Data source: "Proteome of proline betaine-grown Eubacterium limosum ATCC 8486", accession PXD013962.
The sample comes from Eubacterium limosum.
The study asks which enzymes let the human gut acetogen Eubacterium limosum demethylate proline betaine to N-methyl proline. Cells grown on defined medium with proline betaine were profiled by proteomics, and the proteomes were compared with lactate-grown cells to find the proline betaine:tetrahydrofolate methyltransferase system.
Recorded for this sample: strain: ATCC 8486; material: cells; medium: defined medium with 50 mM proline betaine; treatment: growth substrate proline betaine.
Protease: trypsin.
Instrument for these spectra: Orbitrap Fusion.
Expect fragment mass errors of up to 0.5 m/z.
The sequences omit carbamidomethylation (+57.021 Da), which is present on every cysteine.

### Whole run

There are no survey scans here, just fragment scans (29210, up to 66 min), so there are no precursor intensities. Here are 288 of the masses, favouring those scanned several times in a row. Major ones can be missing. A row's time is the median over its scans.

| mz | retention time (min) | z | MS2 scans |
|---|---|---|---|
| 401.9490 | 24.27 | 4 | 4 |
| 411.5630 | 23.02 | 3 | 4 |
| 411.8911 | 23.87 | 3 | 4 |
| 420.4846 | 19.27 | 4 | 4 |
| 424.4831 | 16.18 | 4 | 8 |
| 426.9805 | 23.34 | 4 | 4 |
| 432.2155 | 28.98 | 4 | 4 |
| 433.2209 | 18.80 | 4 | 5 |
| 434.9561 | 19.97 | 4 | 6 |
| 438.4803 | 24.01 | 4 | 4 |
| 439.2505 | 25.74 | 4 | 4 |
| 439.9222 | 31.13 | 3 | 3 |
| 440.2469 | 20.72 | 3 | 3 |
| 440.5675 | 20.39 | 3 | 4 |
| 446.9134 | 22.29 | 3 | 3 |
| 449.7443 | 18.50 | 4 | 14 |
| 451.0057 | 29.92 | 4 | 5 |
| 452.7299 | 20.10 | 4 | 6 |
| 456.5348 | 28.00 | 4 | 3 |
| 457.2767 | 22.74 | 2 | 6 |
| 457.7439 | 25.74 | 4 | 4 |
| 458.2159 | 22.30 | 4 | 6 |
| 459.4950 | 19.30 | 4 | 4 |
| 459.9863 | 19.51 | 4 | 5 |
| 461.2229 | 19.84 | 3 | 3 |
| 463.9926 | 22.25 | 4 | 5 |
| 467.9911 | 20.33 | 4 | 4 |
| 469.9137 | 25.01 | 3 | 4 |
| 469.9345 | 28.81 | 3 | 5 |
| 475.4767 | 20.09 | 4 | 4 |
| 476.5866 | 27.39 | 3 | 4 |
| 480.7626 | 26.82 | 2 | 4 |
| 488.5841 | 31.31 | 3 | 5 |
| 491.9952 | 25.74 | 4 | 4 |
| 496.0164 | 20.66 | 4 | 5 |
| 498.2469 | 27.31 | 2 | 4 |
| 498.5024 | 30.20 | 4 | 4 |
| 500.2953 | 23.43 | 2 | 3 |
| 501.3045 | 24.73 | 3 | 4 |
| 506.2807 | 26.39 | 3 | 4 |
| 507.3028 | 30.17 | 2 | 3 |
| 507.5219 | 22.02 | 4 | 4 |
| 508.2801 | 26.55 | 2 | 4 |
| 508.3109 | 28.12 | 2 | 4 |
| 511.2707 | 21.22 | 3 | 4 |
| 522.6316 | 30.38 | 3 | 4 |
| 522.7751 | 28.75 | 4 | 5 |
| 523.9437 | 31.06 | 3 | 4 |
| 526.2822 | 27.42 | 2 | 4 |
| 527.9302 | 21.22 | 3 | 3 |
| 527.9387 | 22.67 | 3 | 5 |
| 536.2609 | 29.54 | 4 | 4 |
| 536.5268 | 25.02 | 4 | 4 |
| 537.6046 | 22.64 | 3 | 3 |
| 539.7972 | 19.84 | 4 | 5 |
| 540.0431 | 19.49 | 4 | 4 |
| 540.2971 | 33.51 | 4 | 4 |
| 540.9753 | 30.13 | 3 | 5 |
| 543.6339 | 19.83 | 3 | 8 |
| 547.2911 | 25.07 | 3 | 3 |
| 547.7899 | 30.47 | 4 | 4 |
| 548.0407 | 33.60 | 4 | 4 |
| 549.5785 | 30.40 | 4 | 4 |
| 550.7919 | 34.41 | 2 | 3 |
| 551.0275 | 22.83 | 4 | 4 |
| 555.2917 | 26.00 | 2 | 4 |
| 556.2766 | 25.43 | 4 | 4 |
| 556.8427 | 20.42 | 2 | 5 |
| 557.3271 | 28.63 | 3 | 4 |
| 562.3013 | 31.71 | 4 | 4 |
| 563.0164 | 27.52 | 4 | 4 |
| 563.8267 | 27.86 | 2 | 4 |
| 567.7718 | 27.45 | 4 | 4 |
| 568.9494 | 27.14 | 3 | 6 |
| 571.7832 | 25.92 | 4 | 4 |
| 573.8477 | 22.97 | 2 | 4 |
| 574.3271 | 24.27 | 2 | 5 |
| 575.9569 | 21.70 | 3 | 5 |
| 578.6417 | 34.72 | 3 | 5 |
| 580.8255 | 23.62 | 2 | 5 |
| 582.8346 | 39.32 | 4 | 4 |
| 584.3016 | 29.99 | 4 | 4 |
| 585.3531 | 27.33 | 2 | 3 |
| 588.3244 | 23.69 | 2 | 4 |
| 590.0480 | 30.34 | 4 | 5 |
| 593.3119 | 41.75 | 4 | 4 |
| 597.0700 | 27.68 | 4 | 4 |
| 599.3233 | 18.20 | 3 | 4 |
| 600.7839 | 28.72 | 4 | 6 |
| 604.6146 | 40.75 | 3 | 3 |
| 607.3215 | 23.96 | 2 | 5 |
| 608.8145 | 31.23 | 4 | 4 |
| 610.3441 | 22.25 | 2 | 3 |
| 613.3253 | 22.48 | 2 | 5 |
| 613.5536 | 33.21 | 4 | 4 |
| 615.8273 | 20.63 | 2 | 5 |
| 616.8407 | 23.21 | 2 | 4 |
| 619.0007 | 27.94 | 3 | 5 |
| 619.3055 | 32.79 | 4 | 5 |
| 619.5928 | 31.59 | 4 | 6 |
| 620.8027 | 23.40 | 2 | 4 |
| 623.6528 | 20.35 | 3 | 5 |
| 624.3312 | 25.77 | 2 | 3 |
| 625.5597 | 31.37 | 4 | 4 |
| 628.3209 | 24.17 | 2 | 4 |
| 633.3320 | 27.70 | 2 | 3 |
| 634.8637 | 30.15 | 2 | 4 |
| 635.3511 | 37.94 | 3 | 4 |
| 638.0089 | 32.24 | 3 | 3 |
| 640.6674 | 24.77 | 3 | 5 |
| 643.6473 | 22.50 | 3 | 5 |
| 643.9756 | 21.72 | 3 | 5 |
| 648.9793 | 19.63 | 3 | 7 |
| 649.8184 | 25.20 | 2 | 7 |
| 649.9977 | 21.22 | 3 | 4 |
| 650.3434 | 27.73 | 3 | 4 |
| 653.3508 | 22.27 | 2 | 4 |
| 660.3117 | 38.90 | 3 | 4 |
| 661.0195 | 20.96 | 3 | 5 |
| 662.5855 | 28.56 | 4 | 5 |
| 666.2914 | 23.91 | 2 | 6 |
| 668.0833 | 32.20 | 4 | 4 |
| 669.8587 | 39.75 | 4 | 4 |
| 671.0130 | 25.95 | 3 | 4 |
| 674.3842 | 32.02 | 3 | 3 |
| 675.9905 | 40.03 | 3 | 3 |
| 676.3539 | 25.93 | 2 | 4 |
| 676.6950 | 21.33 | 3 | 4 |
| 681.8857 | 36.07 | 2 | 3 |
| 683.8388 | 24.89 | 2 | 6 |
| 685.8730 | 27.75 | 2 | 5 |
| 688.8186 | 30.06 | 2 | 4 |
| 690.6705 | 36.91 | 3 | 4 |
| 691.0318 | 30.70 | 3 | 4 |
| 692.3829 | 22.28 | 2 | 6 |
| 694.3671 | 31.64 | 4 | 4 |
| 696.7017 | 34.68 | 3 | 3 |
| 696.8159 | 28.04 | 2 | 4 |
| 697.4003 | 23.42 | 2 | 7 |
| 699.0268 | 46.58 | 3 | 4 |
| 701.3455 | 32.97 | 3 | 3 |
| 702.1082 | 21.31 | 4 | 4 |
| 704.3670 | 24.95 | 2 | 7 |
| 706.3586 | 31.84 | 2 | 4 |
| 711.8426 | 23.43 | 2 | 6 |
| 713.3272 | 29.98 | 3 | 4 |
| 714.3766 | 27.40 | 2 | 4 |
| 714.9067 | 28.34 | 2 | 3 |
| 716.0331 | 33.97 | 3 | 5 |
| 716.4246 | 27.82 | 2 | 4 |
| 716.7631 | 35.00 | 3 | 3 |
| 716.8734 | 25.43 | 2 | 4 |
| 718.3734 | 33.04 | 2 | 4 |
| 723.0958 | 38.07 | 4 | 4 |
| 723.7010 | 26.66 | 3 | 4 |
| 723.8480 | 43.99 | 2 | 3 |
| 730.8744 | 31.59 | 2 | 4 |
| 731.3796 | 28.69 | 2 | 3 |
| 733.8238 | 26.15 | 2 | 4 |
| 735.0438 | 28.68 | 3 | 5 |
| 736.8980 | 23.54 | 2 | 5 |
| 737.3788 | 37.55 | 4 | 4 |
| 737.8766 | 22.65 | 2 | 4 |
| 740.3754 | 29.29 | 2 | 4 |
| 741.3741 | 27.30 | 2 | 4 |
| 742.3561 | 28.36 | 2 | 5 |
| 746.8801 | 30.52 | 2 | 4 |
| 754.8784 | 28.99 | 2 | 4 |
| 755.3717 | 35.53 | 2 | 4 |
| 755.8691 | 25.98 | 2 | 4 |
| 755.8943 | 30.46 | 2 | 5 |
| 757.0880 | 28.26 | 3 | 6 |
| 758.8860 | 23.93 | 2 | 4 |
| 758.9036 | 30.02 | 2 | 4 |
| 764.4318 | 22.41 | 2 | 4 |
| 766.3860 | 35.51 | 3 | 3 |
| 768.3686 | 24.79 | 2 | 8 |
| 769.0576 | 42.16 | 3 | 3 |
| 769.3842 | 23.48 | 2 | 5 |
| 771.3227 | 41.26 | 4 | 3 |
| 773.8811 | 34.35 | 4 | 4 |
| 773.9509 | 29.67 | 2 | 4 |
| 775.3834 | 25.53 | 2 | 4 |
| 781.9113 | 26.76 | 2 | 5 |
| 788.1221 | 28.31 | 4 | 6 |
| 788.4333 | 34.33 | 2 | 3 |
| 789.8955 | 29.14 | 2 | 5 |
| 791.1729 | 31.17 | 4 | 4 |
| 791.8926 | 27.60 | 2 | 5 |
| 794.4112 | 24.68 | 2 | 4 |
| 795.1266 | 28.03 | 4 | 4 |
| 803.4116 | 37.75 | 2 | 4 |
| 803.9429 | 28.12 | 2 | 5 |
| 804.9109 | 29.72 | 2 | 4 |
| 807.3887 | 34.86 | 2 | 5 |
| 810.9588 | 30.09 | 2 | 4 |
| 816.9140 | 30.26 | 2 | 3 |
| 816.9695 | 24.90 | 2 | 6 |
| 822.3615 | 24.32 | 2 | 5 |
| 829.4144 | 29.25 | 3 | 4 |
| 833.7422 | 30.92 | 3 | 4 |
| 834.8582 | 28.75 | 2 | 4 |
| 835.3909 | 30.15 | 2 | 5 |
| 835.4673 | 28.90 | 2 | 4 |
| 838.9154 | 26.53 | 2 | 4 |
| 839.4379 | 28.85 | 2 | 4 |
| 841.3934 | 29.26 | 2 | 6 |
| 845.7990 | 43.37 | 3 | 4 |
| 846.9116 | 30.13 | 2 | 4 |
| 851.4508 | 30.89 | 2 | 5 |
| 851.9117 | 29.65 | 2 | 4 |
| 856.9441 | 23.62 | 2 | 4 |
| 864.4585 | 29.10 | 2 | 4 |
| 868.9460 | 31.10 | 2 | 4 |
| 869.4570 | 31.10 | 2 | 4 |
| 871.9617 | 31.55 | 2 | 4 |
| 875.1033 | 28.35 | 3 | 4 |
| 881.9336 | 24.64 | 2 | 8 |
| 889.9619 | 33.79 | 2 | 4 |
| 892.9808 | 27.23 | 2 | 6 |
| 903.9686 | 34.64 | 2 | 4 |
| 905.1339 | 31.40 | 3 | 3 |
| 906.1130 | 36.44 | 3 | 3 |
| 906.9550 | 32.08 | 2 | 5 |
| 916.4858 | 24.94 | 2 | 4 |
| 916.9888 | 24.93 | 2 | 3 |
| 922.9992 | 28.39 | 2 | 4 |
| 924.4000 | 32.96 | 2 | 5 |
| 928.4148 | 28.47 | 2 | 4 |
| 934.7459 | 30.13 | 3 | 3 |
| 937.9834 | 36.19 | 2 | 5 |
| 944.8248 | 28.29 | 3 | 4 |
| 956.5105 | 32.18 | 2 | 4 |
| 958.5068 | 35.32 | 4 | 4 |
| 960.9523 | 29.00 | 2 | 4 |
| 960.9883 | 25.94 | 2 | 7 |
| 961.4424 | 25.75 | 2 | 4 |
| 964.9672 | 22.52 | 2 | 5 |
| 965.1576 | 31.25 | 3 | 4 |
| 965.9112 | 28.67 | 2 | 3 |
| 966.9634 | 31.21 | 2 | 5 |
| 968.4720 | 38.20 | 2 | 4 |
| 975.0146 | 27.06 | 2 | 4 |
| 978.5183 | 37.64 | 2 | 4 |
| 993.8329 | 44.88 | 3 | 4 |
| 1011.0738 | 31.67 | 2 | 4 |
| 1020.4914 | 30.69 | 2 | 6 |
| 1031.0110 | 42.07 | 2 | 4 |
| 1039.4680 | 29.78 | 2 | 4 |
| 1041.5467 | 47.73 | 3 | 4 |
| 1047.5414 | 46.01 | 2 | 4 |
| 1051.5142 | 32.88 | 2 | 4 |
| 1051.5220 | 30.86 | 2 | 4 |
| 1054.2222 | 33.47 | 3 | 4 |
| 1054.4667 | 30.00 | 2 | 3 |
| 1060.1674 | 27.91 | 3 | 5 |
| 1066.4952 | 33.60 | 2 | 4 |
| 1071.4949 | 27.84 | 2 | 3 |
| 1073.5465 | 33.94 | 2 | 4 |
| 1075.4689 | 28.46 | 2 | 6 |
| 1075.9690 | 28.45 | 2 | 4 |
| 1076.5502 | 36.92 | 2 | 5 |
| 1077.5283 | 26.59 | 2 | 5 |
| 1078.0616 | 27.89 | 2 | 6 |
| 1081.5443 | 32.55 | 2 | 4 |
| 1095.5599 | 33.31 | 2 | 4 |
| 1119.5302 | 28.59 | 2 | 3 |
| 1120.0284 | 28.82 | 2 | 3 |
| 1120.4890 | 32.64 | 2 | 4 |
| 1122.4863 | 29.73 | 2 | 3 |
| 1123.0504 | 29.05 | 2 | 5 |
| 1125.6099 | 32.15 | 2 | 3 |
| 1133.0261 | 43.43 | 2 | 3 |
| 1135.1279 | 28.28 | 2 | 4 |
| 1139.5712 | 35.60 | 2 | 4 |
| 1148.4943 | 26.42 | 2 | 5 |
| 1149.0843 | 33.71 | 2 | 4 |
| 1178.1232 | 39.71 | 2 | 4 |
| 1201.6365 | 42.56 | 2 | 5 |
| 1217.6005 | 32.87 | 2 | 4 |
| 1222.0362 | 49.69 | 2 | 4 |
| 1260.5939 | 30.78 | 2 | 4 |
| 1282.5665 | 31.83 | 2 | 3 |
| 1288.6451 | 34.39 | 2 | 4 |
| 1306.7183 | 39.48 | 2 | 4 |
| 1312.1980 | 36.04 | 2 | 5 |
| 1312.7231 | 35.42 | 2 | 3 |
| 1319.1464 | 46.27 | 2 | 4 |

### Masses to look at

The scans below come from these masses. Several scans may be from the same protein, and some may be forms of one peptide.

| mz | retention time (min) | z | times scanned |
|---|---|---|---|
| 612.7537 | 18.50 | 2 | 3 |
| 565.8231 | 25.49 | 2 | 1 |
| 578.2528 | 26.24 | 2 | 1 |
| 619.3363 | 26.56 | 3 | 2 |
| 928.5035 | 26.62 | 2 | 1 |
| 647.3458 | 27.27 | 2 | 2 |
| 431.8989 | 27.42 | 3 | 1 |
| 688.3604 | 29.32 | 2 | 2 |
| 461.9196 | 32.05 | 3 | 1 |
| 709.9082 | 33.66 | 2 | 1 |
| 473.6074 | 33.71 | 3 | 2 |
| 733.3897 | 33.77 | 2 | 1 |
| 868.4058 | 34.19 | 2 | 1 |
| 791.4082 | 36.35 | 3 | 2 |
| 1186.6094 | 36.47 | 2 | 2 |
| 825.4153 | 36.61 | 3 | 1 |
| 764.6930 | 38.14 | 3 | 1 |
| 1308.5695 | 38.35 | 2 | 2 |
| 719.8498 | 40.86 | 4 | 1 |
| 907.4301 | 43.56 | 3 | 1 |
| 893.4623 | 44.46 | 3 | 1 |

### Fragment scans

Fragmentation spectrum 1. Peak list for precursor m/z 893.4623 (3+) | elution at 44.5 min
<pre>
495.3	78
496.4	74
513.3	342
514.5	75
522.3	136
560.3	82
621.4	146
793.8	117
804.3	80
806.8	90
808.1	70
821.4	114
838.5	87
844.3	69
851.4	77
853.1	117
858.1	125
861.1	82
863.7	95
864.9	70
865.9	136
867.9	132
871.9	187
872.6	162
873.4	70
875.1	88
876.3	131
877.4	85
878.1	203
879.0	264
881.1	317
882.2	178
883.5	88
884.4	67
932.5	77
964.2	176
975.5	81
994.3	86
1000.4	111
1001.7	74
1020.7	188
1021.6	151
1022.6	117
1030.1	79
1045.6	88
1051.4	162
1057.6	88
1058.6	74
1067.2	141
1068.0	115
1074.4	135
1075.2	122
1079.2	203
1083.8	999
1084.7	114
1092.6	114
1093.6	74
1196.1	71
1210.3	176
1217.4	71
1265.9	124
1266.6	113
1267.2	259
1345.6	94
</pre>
Possible sequences:
1) TQLGIPGFEQDGPFVAAESLVDFIK	very likely, 90%
Protein: Phosphoenolpyruvate carboxykinase (PTZ04_14335, A0ABT5UR66)
Ion assignments:
y4 522.3
y5 621.4
y7 821.4
y10 1092.6
y20++ 1083.8
b5 513.3
b15++ 793.8
b21++ 1079.2
b23++ 1210.3
b24++ 1266.6
y8-H2O 932.5
b5-H2O 495.3
b19-H2O++ 964.2
b20-H2O++ 1020.7
b5 isotope 514.5
y10 isotope 1093.6

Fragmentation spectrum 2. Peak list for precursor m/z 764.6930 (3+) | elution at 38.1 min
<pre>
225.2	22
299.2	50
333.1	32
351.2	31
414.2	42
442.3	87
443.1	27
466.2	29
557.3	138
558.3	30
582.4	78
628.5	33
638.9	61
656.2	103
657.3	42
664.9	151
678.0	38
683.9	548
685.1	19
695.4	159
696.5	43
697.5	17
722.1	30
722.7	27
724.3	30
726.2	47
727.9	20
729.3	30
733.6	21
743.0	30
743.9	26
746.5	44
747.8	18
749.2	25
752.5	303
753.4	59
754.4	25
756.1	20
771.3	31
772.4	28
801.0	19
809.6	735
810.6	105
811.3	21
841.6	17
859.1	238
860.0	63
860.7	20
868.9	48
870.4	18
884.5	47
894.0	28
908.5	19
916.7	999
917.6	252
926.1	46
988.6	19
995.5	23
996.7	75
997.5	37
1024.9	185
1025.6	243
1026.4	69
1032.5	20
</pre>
Possible sequences:
1) ELGCDVDILIDDMGSLHFNK picked at isotope +1	very likely, 85%
Protein: Phosphoenolpyruvate carboxykinase (PTZ04_14335, A0ABT5UR66)
Ion assignments:
y10++ 582.4
y11++ 638.9
y12++ 695.4
y14++ 809.6
y15++ 859.1
y16++ 916.7
y17++ 996.7
y17+++ 664.9
y18++ 1024.9
y18+++ 683.9
b2-H2O 225.2
b4-H2O 442.3
b5-H2O 557.3
b6-H2O 656.2
b7-H2O 771.3
b4-H2O isotope 443.1
b5-H2O isotope 558.3
b6-H2O isotope 657.3

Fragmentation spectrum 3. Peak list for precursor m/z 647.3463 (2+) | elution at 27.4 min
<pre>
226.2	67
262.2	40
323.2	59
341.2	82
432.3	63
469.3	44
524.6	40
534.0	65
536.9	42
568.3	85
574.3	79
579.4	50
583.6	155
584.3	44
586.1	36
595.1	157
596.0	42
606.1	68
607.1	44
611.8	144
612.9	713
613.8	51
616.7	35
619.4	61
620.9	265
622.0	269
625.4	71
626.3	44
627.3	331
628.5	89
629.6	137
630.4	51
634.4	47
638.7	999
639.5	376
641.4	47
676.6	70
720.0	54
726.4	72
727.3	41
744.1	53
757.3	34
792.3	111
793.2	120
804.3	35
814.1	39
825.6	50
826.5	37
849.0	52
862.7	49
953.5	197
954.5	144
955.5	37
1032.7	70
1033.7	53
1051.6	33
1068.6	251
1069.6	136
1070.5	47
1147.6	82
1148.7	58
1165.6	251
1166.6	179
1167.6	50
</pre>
Possible sequences:
1) KPDGAVFFGLDK	near certain, 99%
Protein: Phosphoenolpyruvate carboxykinase (PTZ04_14335, A0ABT5UR66)
Ion assignments:
y2 262.2
y4 432.3
y5 579.4
y6 726.4
y7 825.6
y9 953.5
y10 1068.6
y11 1165.6
y11++ 583.6
b2 226.2
b3 341.2
b5 469.3
b6 568.3
b10 1032.7
b11 1147.6
b3-H2O 323.2
parent-H2O++ 638.7
y6 isotope 727.3
y9 isotope 954.5
b10 isotope 1033.7
y10 isotope 1069.6
b11 isotope 1148.7
y11 isotope 1166.6

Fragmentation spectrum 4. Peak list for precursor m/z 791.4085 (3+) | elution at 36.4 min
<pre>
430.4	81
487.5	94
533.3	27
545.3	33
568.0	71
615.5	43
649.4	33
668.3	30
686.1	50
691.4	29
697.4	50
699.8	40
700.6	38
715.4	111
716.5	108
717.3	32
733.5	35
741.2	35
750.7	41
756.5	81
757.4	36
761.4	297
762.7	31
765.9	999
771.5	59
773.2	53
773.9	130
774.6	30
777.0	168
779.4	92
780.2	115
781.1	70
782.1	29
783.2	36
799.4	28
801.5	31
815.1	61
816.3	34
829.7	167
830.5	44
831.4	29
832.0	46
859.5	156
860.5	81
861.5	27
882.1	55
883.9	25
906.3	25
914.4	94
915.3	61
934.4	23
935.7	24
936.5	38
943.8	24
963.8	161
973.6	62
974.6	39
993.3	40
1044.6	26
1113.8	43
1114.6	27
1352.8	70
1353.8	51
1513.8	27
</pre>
Possible sequences:
1) GTTGEVGITTTYFANPFGAVQLK	very likely, 90%
Protein: Phosphoenolpyruvate carboxykinase (PTZ04_14335, A0ABT5UR66)
Ion assignments:
y6 615.5
y8 859.5
y8++ 430.4
y9 973.6
y10 1044.6
y14++ 779.4
y15++ 829.7
y17++ 914.4
y18++ 963.8
b6 545.3
b8 715.4
b15 1513.8
b22++ 1113.8
b8-H2O 697.4
y4 or y9++ 487.5
y8 isotope 860.5
y9 isotope 974.6

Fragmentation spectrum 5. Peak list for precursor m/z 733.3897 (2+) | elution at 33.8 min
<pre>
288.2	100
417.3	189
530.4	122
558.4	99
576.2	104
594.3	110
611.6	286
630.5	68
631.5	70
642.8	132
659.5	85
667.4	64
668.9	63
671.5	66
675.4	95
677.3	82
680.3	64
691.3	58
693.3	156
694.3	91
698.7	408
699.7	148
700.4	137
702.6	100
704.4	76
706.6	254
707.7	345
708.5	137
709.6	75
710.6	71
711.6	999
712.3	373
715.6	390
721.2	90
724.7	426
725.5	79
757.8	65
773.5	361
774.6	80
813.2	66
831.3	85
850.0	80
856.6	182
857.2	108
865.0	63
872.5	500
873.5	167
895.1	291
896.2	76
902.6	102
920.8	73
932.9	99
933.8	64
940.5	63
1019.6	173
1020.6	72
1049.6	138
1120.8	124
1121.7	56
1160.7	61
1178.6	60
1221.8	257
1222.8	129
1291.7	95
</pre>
Possible sequences:
1) MITTFVNELEIR	near certain, 99%
Protein: Phosphoenolpyruvate carboxykinase (PTZ04_14335, A0ABT5UR66)
Ion assignments:
y2 288.2
y3 417.3
y4 530.4
y5 659.5
y6 773.5
y7 872.5
y8 1019.6
y9 1120.8
y10 1221.8
y10++ 611.6
b5 594.3
b6 693.3
b9 1049.6
b10 1178.6
b11 1291.7
b6-H2O 675.4
b10-H2O 1160.7
parent-H2O++ 724.7
b6 isotope 694.3
y6 isotope 774.6
y7 isotope 873.5
y8 isotope 1020.6
y9 isotope 1121.7
y10 isotope 1222.8

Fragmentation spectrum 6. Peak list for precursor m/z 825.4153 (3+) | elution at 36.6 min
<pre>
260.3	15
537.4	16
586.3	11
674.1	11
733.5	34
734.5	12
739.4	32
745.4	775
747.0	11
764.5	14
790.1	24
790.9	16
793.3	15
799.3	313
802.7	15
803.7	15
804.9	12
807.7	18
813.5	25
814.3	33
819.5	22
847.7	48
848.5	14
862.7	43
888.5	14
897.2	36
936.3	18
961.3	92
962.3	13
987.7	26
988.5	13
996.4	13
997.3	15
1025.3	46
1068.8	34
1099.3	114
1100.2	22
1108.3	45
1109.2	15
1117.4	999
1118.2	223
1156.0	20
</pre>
Possible sequences:
1) QLPSGAQVSFLVDHFDFPNDIK	near certain, 99%
Protein: Phosphoenolpyruvate carboxykinase (PTZ04_14335, A0ABT5UR66)
Ion assignments:
y6 733.5
y14++ 847.7
y15++ 897.2
y16++ 961.3
y18++ 1025.3
y19++ 1068.8
y20++ 1117.4
y20+++ 745.4
b15++ 814.3
b20-H2O++ 1099.3
parent-H2O+++ 819.5
y6 isotope 734.5

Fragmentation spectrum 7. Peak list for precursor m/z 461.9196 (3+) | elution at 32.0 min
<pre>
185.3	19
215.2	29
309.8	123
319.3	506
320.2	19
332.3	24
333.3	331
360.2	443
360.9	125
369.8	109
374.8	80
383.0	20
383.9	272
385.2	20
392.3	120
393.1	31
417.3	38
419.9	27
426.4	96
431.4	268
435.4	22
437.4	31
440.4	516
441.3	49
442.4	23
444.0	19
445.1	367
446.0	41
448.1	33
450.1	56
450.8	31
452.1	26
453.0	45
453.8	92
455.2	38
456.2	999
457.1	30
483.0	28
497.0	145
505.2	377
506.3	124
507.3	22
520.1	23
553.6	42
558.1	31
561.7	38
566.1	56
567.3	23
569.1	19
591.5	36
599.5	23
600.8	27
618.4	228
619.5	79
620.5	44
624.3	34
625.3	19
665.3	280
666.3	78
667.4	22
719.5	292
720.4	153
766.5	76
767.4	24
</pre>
Possible sequences:
1) FRDFVTLLNMK	near certain, 99%
Protein: Phosphoenolpyruvate carboxykinase (PTZ04_14335, A0ABT5UR66)
Ion assignments:
y3 392.3
y4 505.2
y5 618.4
y5++ 309.8
y6 719.5
y6++ 360.2
b5 665.3
b5++ 333.3
b6 766.5
b6++ 383.9
b7++ 440.4
b8++ 497.0
b7-H2O++ 431.4
parent-H2O+++ 456.2
y3 isotope 393.1
y4 isotope 506.3
b5 isotope 666.3
y6 isotope 720.4
b6 isotope 767.4

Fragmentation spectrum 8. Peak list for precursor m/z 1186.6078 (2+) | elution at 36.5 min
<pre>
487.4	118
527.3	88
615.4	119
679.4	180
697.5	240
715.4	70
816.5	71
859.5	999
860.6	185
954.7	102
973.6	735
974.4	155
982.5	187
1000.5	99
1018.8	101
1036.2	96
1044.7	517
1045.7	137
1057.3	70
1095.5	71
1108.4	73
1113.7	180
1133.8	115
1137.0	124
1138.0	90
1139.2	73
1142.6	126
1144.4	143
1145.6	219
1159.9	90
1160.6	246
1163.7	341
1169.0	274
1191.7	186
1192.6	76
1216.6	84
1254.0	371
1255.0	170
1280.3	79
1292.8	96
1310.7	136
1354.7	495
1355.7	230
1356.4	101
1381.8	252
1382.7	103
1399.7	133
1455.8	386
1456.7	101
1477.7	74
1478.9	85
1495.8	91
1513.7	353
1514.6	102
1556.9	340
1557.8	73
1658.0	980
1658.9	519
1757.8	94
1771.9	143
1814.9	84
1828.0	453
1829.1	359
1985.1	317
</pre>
The same neutral mass as scan 4, in a different charge state and at about the same time. Recurring here: scan 4's b8, b15, y6, y8, y9 and y10.
Possible sequences:
1) GTTGEVGITTTYFANPFGAVQLK	near certain, 99%
Protein: Phosphoenolpyruvate carboxykinase (PTZ04_14335, A0ABT5UR66)
Ion assignments:
y4 487.4
y6 615.4
y8 859.5
y9 973.6
y10 1044.7
y11 1191.7
y12 1354.7
y13 1455.8
y14 1556.9
y15 1658.0
y17 1828.0
y20++ 1057.3
b8 715.4
b9 816.5
b14 1399.7
b15 1513.7
b17 1757.8
b18 1814.9
b20 1985.1
b6-H2O 527.3
b8-H2O 697.5
b11-H2O 1000.5
b12-H2O 1163.7
b13-H2O 1310.7
b14-H2O 1381.8
b15-H2O 1495.8
y8 isotope 860.6
y9 isotope 974.4
y10 isotope 1045.7
y11 isotope 1192.6
y12 isotope 1355.7
b14-H2O isotope 1382.7
y13 isotope 1456.7
b15 isotope 1514.6
y14 isotope 1557.8
y15 isotope 1658.9
y17 isotope 1829.1

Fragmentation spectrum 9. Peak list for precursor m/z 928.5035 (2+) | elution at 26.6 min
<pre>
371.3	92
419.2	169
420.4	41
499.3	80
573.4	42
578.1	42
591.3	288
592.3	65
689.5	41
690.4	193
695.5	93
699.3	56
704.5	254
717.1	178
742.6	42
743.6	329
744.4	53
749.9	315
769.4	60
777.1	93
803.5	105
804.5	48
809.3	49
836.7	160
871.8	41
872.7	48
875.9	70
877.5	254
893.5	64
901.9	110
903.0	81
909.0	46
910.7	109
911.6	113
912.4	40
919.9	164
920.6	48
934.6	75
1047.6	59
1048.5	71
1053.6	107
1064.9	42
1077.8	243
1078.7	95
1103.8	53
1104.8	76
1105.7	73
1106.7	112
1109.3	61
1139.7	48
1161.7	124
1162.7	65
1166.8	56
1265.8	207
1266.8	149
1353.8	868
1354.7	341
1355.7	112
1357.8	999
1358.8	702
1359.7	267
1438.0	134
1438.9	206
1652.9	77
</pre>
Possible sequences:
1) LAGEKPVNIMLVGDSGAGK	near certain, 99%
Protein: Phosphoenolpyruvate carboxykinase (PTZ04_14335, A0ABT5UR66)
Ion assignments:
y5 419.2
y7 591.3
y8 690.4
y9 803.5
y10 934.6
y11 1047.6
y12 1161.7
y14 1357.8
y15++ 743.6
y17++ 836.7
b4 371.3
b5 499.3
b7 695.5
b10 1053.6
b11 1166.8
b12 1265.8
b14 1438.0
b17 1652.9
y7-H2O 573.4
parent-H2O++ 919.9
y5 isotope 420.4
y7 isotope 592.3
y9 isotope 804.5
y12 isotope 1162.7
b12 isotope 1266.8
y14 isotope 1358.8

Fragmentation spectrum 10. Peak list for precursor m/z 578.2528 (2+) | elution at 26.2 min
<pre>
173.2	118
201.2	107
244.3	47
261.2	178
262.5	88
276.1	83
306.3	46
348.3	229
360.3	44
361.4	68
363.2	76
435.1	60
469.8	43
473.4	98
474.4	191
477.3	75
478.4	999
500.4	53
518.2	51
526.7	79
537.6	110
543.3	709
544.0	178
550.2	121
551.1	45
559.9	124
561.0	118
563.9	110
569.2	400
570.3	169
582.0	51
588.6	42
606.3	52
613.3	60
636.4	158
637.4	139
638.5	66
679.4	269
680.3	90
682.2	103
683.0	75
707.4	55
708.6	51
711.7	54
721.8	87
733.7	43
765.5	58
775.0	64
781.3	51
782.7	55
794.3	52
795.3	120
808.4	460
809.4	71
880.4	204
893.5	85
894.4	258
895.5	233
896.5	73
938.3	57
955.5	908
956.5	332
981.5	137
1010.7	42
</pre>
Possible sequences:
1) SLFEEDEMR	near certain, 99%
Protein: Phosphoenolpyruvate carboxykinase (PTZ04_14335, A0ABT5UR66)
Ion assignments:
y2 306.3
y3 435.1
y4 550.2
y5 679.4
y6 808.4
y7 955.5
y7++ 478.4
b2 201.2
b3 348.3
b4 477.3
b5 606.3
b8 981.5
a2 173.2
parent-H2O++ 569.2
y4 isotope 551.1
y5 isotope 680.3
y6 isotope 809.4
y7 isotope 956.5

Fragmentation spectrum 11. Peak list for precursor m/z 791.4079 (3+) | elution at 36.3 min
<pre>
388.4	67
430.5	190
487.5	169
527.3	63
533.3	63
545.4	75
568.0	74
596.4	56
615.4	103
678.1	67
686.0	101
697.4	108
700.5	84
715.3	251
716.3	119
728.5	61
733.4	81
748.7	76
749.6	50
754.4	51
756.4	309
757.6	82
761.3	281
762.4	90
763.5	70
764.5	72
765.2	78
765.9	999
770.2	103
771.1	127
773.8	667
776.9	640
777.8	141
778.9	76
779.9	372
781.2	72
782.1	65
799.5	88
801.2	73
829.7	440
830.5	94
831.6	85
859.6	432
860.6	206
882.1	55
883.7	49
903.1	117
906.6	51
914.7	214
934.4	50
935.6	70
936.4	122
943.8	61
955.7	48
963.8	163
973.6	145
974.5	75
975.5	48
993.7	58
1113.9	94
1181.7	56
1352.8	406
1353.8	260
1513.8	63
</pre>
Same neutral mass as scan 8, at another charge and at about the same time. Shared peaks include scan 8's b8, b15, y6, y8 and y9.
Possible sequences:
1) GTTGEVGITTTYFANPFGAVQLK	near certain, 99%
Protein: Phosphoenolpyruvate carboxykinase (PTZ04_14335, A0ABT5UR66)
Ion assignments:
y3 388.4
y6 615.4
y8 859.6
y8++ 430.5
y9 973.6
y11++ 596.4
y12++ 678.1
y13++ 728.5
y15++ 829.7
y17++ 914.7
b6 545.4
b8 715.3
b12 1181.7
b14++ 700.5
b15 1513.8
b15++ 757.6
b22++ 1113.9
b6-H2O 527.3
b8-H2O 697.4
b19-H2O++ 934.4
y4 or y9++ 487.5
b8 isotope 716.3
y8 isotope 860.6
y9 isotope 974.5

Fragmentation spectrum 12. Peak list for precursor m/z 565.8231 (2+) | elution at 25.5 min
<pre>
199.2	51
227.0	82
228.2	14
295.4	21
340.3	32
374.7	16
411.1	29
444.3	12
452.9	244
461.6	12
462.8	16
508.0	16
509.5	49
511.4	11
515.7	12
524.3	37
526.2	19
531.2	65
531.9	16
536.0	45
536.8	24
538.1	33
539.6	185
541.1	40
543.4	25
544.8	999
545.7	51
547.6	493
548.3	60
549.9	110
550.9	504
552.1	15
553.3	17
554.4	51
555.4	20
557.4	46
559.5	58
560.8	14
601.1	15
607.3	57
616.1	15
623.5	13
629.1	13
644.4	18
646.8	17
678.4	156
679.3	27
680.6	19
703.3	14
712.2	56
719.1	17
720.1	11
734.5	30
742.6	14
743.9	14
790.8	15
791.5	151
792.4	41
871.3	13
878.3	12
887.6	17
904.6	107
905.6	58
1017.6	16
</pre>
Possible sequences:
1) LLIIAYCHK	near certain, 99%
Protein: Phosphoenolpyruvate carboxykinase (PTZ04_14335, A0ABT5UR66)
Ion assignments:
y4 607.3
y5 678.4
y6 791.5
y7 904.6
y7++ 452.9
y8++ 509.5
b2 227.0
b3 340.3
a2 199.2
y5 isotope 679.3
y6 isotope 792.4
y7 isotope 905.6

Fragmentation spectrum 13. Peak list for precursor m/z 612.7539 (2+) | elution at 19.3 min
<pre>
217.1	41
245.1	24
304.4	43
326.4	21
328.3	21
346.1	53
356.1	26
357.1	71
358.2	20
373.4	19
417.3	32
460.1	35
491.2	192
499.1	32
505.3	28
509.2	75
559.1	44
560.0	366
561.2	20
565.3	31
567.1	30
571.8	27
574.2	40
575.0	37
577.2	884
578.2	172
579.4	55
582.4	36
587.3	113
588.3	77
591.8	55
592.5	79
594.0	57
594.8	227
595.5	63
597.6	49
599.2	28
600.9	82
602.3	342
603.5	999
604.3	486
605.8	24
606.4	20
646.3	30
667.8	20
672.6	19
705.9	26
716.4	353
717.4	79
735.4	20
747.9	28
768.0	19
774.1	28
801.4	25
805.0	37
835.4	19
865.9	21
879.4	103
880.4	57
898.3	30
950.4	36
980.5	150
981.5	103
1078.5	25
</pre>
Possible sequences:
1) N[Deamidated]ETYNPDDGAK	near certain, 98%
Protein: Phosphoenolpyruvate carboxykinase (PTZ04_14335, A0ABT5UR66)
Ion assignments:
y5 505.3
y6 602.3
y7 716.4
y8 879.4
y9 980.5
b2 245.1
b3 346.1
b4 509.2
b7 835.4
b8 950.4
b10 1078.5
b3-H2O 328.3
a2 217.1
parent-H2O++ 603.5
y7 isotope 717.4
y8 isotope 880.4
y9 isotope 981.5

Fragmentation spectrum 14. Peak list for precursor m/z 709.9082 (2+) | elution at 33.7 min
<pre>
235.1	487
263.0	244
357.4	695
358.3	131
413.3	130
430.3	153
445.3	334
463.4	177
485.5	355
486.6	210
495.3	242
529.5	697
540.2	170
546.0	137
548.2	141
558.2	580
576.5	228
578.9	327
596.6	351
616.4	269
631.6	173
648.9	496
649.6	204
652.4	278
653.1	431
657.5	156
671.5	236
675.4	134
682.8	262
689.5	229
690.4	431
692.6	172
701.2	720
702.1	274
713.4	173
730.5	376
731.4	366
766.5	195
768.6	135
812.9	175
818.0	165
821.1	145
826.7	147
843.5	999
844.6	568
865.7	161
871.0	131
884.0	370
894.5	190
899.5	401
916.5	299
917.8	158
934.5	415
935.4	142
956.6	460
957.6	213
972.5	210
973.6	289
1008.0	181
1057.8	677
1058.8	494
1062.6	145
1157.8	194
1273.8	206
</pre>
Possible sequences:
1) DFVTLLNMKPLK	near certain, 99%
Protein: Phosphoenolpyruvate carboxykinase (PTZ04_14335, A0ABT5UR66)
Ion assignments:
y3 357.4
y4 485.5
y5 616.4
y6 730.5
y7 843.5
y8 956.6
y9 1057.8
y9++ 529.5
y10++ 578.9
y11++ 652.4
b2 263.0
b4 463.4
b6 689.5
b8 934.5
b9 1062.6
y6-NH3 713.4
b4-H2O 445.3
b5-H2O 558.2
b6-H2O 671.5
b8-H2O 916.5
a2 235.1
parent-H2O++ 701.2
y3 isotope 358.3
y7 isotope 844.6
b8 isotope 935.4
y8 isotope 957.6
y9 isotope 1058.8

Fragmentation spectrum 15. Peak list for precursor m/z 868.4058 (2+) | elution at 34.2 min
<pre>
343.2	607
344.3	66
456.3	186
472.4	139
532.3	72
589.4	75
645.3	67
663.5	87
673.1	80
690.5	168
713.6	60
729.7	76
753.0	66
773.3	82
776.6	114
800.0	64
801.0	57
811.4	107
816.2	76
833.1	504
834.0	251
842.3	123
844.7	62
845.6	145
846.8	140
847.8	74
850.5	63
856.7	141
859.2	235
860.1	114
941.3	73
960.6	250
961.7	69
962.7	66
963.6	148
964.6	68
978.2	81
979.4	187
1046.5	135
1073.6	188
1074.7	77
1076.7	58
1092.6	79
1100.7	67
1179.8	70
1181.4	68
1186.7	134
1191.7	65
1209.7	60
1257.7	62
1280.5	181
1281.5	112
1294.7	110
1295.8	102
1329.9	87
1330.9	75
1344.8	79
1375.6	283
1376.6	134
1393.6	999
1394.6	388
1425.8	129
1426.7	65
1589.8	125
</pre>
Possible sequences:
1) FYMDSESWYAIPVK	near certain, 99%
Protein: Phosphoenolpyruvate carboxykinase (PTZ04_14335, A0ABT5UR66)
Ion assignments:
y3 343.2
y4 456.3
y6 690.5
y8 963.6
y9 1092.6
y10 1179.8
y11 1294.7
y12 1425.8
y12++ 713.6
b6 773.3
b8 1046.5
b9 1209.7
b10 1280.5
b11 1393.6
b13 1589.8
b7-H2O 842.3
b11-H2O 1375.6
a9 1181.4
y8 isotope 964.6
b10 isotope 1281.5
y11 isotope 1295.8
b11-H2O isotope 1376.6
b11 isotope 1394.6
y12 isotope 1426.7

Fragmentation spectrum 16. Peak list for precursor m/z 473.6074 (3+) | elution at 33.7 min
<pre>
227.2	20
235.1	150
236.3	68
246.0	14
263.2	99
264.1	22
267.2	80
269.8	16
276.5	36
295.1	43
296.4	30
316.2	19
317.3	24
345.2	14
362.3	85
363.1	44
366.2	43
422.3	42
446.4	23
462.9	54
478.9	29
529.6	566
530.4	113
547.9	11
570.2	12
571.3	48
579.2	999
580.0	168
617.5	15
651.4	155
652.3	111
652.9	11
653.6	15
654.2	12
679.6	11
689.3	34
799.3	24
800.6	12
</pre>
Same neutral mass as scan 14, in a different charge state and at about the same time. Recurring here: scan 14's b2, b6, y9++ and y10++.
Possible sequences:
1) DFVTLLNMKPLK	near certain, 99%
Protein: Phosphoenolpyruvate carboxykinase (PTZ04_14335, A0ABT5UR66)
Ion assignments:
y7++ 422.3
y8++ 478.9
y9++ 529.6
y10++ 579.2
b2 263.2
b3 362.3
b6 689.3
b10-H2O++ 571.3
a2 235.1

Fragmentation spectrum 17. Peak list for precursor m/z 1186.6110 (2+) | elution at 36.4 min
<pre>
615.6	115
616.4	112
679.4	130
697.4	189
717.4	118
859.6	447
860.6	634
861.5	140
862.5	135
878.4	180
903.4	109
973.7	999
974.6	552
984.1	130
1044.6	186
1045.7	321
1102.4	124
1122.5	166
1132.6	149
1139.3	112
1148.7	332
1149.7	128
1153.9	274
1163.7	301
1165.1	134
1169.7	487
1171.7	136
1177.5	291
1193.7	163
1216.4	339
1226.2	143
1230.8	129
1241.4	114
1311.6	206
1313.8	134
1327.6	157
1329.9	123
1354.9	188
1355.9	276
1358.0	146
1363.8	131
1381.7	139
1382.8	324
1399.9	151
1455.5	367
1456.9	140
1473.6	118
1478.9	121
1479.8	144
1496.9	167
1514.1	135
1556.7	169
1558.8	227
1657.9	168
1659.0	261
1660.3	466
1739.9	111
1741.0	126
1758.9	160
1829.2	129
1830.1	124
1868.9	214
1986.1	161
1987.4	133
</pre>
The same neutral mass as scan 4, at another charge and at about the same time. Shared peaks include scan 4's y6, y8, y9 and y10.
Possible sequences:
1) GTTGEVGITTTYFANPFGAVQLK	very likely, 90%
Protein: Phosphoenolpyruvate carboxykinase (PTZ04_14335, A0ABT5UR66)
Ion assignments:
y6 615.6
y8 859.6
y9 973.7
y10 1044.6
y12 1354.9
y13 1455.5
y14 1556.7
y15 1657.9
b14 1399.9
b8-H2O 697.4
b12-H2O 1163.7
b14-H2O 1381.7
b17-H2O 1739.9
b19-NH3 1868.9
parent-H2O++ 1177.5
y9 isotope 974.6
b17-H2O isotope 1741.0

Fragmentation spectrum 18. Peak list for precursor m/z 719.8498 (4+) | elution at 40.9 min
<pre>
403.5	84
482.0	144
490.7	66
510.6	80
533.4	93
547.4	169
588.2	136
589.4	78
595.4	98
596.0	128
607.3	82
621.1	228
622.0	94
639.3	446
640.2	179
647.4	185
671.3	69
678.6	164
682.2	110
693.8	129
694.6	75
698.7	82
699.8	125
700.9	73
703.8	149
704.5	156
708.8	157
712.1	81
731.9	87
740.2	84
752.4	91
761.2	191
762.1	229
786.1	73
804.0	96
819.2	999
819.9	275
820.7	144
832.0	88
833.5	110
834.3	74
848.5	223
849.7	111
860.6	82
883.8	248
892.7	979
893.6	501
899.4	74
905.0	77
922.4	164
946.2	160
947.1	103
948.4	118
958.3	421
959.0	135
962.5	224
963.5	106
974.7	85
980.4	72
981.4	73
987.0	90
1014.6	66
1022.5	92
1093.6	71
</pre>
Possible sequences:
1) IDDAHAPIEMFDDLDTALAVFSEGKR	very likely, 90%
Protein: Phosphoenolpyruvate carboxykinase (PTZ04_14335, A0ABT5UR66)
Ion assignments:
y13++ 703.8
y15++ 819.2
y16++ 892.7
y17++ 958.3
y17+++ 639.3
y18++ 1022.5
b8 833.5
b9 962.5
b9++ 482.0
b10 1093.6
b10++ 547.4
b11++ 621.1
b12++ 678.6
b8 isotope 834.3
b9 isotope 963.5

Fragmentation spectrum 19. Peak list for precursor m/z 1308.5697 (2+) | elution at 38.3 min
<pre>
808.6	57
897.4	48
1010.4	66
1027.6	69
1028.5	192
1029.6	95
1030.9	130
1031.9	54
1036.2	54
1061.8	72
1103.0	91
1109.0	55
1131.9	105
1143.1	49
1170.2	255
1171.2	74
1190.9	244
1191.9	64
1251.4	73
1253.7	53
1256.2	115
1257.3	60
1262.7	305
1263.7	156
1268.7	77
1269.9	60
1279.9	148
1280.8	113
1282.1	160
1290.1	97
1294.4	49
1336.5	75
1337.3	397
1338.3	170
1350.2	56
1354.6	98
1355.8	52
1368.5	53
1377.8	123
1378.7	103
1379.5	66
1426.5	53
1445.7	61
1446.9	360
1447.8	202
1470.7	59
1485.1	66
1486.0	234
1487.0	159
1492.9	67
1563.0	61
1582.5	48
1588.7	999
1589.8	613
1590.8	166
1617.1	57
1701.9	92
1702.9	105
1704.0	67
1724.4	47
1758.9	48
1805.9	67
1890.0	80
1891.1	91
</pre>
Possible sequences:
1) EDGVYYGMLPNDPEIDYFGYMK	very likely, 90%
Protein: Phosphoenolpyruvate carboxykinase (PTZ04_14335, A0ABT5UR66)
Ion assignments:
y6 808.6
y10 1262.7
y11 1377.8
y13 1588.7
y14 1701.9
y16 1890.0
b9 1028.5
b12 1354.6
b8-H2O 897.4
b9-H2O 1010.4
b9 isotope 1029.6
y10 isotope 1263.7
b12 isotope 1355.8
y11 isotope 1378.7
y13 isotope 1589.8
y14 isotope 1702.9
y16 isotope 1891.1

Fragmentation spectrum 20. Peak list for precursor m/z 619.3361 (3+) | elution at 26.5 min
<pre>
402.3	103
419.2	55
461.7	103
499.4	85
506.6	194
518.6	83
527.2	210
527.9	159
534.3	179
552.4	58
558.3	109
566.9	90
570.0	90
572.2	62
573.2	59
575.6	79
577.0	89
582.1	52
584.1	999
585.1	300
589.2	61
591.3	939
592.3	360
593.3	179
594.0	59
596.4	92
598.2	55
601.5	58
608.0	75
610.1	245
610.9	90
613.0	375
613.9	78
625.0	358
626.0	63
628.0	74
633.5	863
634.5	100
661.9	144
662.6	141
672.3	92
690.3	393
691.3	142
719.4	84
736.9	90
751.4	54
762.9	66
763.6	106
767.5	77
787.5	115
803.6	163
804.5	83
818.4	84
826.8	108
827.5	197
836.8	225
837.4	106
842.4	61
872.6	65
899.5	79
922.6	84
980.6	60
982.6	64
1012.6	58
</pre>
The same neutral mass as scan 9, at another charge and at about the same time. Recurring here: scan 9's b5, y5, y7, y8, y9 and y17++.
Possible sequences:
1) LAGEKPVNIMLVGDSGAGK	near certain, 99%
Protein: Phosphoenolpyruvate carboxykinase (PTZ04_14335, A0ABT5UR66)
Ion assignments:
y5 419.2
y6 534.3
y7 591.3
y8 690.3
y9 803.6
y17++ 836.8
y17+++ 558.3
b5 499.4
b6 596.4
b9 922.6
b9++ 461.7
b10++ 527.2
b11++ 584.1
b12++ 633.5
b13++ 661.9
b14++ 719.4
b15++ 762.9
y8-H2O 672.3
y9++ or y5-NH3 402.3
y7 isotope 592.3
y8 isotope 691.3
y9 isotope 804.5

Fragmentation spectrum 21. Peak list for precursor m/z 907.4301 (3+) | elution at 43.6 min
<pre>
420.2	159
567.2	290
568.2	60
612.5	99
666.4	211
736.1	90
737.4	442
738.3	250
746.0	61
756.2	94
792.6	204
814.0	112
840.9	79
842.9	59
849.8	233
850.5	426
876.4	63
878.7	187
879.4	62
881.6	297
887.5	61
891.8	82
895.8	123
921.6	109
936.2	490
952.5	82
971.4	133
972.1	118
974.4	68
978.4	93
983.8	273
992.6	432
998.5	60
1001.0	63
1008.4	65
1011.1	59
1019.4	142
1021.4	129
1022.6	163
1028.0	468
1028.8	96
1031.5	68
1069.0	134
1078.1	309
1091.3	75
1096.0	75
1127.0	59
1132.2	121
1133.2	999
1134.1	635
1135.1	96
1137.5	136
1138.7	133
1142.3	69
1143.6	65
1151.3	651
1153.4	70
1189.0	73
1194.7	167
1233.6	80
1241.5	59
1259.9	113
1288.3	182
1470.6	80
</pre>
Possible sequences:
1) IDDAHAPIEMFDDLDTALAVFSEGK	near certain, 99%
Protein: Phosphoenolpyruvate carboxykinase (PTZ04_14335, A0ABT5UR66)
Ion assignments:
y4 420.2
y5 567.2
y6 666.4
y7 737.4
y8 850.5
y9 921.6
y10 1022.6
y11 1137.5
y18++ 1001.0
y21++ 1153.4
y22++ 1189.0
b13 1470.6
b13++ 736.1
b14++ 792.6
b15++ 849.8
b17++ 936.2
b18++ 992.6
b19++ 1028.0
b21++ 1151.3
b22++ 1194.7
y12-NH3 1233.6
b15-H2O++ 840.9
b18-H2O++ 983.8
b21-H2O++ 1142.3
y5 isotope 568.2
y7 isotope 738.3

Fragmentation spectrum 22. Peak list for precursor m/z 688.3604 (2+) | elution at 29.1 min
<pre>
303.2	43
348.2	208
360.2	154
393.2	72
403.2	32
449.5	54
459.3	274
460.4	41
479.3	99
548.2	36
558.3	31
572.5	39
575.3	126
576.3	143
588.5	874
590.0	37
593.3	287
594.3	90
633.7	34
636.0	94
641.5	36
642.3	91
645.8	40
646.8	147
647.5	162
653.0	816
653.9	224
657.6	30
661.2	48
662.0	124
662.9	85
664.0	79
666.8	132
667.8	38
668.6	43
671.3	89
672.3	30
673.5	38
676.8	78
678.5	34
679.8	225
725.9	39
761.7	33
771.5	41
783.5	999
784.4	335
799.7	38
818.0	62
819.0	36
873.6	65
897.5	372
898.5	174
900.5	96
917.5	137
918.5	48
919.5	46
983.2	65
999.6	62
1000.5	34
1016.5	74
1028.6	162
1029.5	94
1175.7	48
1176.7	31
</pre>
Possible sequences:
1) SIFMNPNIVNAR	near certain, 99%
Protein: Phosphoenolpyruvate carboxykinase (PTZ04_14335, A0ABT5UR66)
Ion assignments:
y3 360.2
y4 459.3
y5 572.5
y7 783.5
y8 897.5
y9 1028.6
y10 1175.7
y10++ 588.5
b3 348.2
b4 479.3
b5 593.3
b8 917.5
b9 1016.5
b5-H2O 575.3
b5-NH3 576.3
b8-NH3 900.5
b9-NH3 999.6
y4 isotope 460.4
b5 isotope 594.3
y7 isotope 784.4
y8 isotope 898.5
b8 isotope 918.5
b9-NH3 isotope 1000.5
y9 isotope 1029.5
y10 isotope 1176.7

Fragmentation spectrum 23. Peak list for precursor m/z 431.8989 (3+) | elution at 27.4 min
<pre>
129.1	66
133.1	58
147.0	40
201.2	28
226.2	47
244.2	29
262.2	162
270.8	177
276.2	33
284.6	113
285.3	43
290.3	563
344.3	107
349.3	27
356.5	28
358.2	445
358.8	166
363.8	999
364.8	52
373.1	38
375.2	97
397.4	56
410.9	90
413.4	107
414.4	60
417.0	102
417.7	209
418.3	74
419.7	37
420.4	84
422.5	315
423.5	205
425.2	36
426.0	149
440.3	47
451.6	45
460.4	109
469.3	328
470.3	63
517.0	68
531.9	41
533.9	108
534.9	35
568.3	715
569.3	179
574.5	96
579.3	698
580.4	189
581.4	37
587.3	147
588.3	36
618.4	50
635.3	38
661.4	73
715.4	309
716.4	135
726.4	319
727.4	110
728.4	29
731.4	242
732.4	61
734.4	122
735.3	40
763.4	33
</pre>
Same neutral mass as scan 3, at another charge and at about the same time. Recurring here: scan 3's b2, b5, b6, y2, y5 and y6.
Possible sequences:
1) KPDGAVFFGLDK	near certain, 99%
Protein: Phosphoenolpyruvate carboxykinase (PTZ04_14335, A0ABT5UR66)
Ion assignments:
y1 147.0
y2 262.2
y3 375.2
y5 579.3
y5++ 290.3
y6 726.4
y6++ 363.8
y7++ 413.4
b2 226.2
b5 469.3
b6 568.3
b6++ 284.6
b7 715.4
b7++ 358.2
b9++ 460.4
b10++ 517.0
y1-H2O 129.1
y2-H2O 244.2
b11++ or y11-H2O++ 574.5
parent-H2O+++ 426.0
b5 isotope 470.3
b6 isotope 569.3
y5 isotope 580.4
b7 isotope 716.4
y6 isotope 727.4

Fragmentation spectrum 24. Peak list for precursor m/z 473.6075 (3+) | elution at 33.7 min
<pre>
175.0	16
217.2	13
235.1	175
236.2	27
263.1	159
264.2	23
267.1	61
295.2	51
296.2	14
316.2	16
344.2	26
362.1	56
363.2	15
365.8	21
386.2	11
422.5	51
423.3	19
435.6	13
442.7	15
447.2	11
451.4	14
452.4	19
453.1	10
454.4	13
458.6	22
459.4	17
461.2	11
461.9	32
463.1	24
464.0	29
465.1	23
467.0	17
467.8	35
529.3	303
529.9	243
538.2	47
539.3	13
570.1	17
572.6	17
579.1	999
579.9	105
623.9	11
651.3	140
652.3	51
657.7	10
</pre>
The same precursor as scan 16 and at about the same time. The peaks in common include scan 16's b2, b3, y7++, y9++ and y10++.
Possible sequences:
1) DFVTLLNMKPLK	near certain, 99%
Protein: Phosphoenolpyruvate carboxykinase (PTZ04_14335, A0ABT5UR66)
Ion assignments:
y6++ 365.8
y7++ 422.5
y9++ 529.3
y10++ 579.1
b2 263.1
b3 362.1
b3-H2O 344.2
a2 235.1
b3 isotope 363.2

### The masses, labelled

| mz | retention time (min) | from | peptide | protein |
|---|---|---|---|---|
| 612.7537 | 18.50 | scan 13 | N[Deamidated]ETYNPDDGAK | Phosphoenolpyruvate carboxykinase (A0ABT5UR66) |
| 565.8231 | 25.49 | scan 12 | LLIIAYCHK | Phosphoenolpyruvate carboxykinase (A0ABT5UR66) |
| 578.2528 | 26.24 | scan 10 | SLFEEDEMR | Phosphoenolpyruvate carboxykinase (A0ABT5UR66) |
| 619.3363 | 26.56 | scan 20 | LAGEKPVNIMLVGDSGAGK | Phosphoenolpyruvate carboxykinase (A0ABT5UR66) |
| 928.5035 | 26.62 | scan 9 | LAGEKPVNIMLVGDSGAGK | Phosphoenolpyruvate carboxykinase (A0ABT5UR66) |
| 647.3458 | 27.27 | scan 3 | KPDGAVFFGLDK | Phosphoenolpyruvate carboxykinase (A0ABT5UR66) |
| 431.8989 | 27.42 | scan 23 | KPDGAVFFGLDK | Phosphoenolpyruvate carboxykinase (A0ABT5UR66) |
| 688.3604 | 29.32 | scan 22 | SIFMNPNIVNAR | Phosphoenolpyruvate carboxykinase (A0ABT5UR66) |
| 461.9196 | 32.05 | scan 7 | FRDFVTLLNMK | Phosphoenolpyruvate carboxykinase (A0ABT5UR66) |
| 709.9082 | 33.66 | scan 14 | DFVTLLNMKPLK | Phosphoenolpyruvate carboxykinase (A0ABT5UR66) |
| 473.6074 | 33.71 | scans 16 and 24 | DFVTLLNMKPLK | Phosphoenolpyruvate carboxykinase (A0ABT5UR66) |
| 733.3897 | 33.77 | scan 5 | MITTFVNELEIR | Phosphoenolpyruvate carboxykinase (A0ABT5UR66) |
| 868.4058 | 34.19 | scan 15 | FYMDSESWYAIPVK | Phosphoenolpyruvate carboxykinase (A0ABT5UR66) |
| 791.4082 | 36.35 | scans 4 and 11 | GTTGEVGITTTYFANPFGAVQLK | Phosphoenolpyruvate carboxykinase (A0ABT5UR66) |
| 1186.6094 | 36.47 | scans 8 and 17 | GTTGEVGITTTYFANPFGAVQLK | Phosphoenolpyruvate carboxykinase (A0ABT5UR66) |
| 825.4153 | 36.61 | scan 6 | QLPSGAQVSFLVDHFDFPNDIK | Phosphoenolpyruvate carboxykinase (A0ABT5UR66) |
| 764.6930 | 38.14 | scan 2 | ELGCDVDILIDDMGSLHFNK picked at isotope +1 | Phosphoenolpyruvate carboxykinase (A0ABT5UR66) |
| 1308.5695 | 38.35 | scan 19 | EDGVYYGMLPNDPEIDYFGYMK | Phosphoenolpyruvate carboxykinase (A0ABT5UR66) |
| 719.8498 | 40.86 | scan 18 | IDDAHAPIEMFDDLDTALAVFSEGKR | Phosphoenolpyruvate carboxykinase (A0ABT5UR66) |
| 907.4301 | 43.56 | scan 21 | IDDAHAPIEMFDDLDTALAVFSEGK | Phosphoenolpyruvate carboxykinase (A0ABT5UR66) |
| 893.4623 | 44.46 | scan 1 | TQLGIPGFEQDGPFVAAESLVDFIK | Phosphoenolpyruvate carboxykinase (A0ABT5UR66) |

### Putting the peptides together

- Scans 1, 2, 3, 4, 5, 6, 7, 8, 9, 10, 11, 12, 13, 14, 15, 16, 17, 18, 19, 20, 21, 22, 23 and 24: 17 peptides of Phosphoenolpyruvate carboxykinase (PTZ04_14335, A0ABT5UR66). These scans cover residues 33-44, 67-80, 122-132, 171-192, 238-251, 255-263, 288-308, 314-335, 363-381, 394-413, 445-456, 485-510, 514-536 and 562-586 of its 589 residues.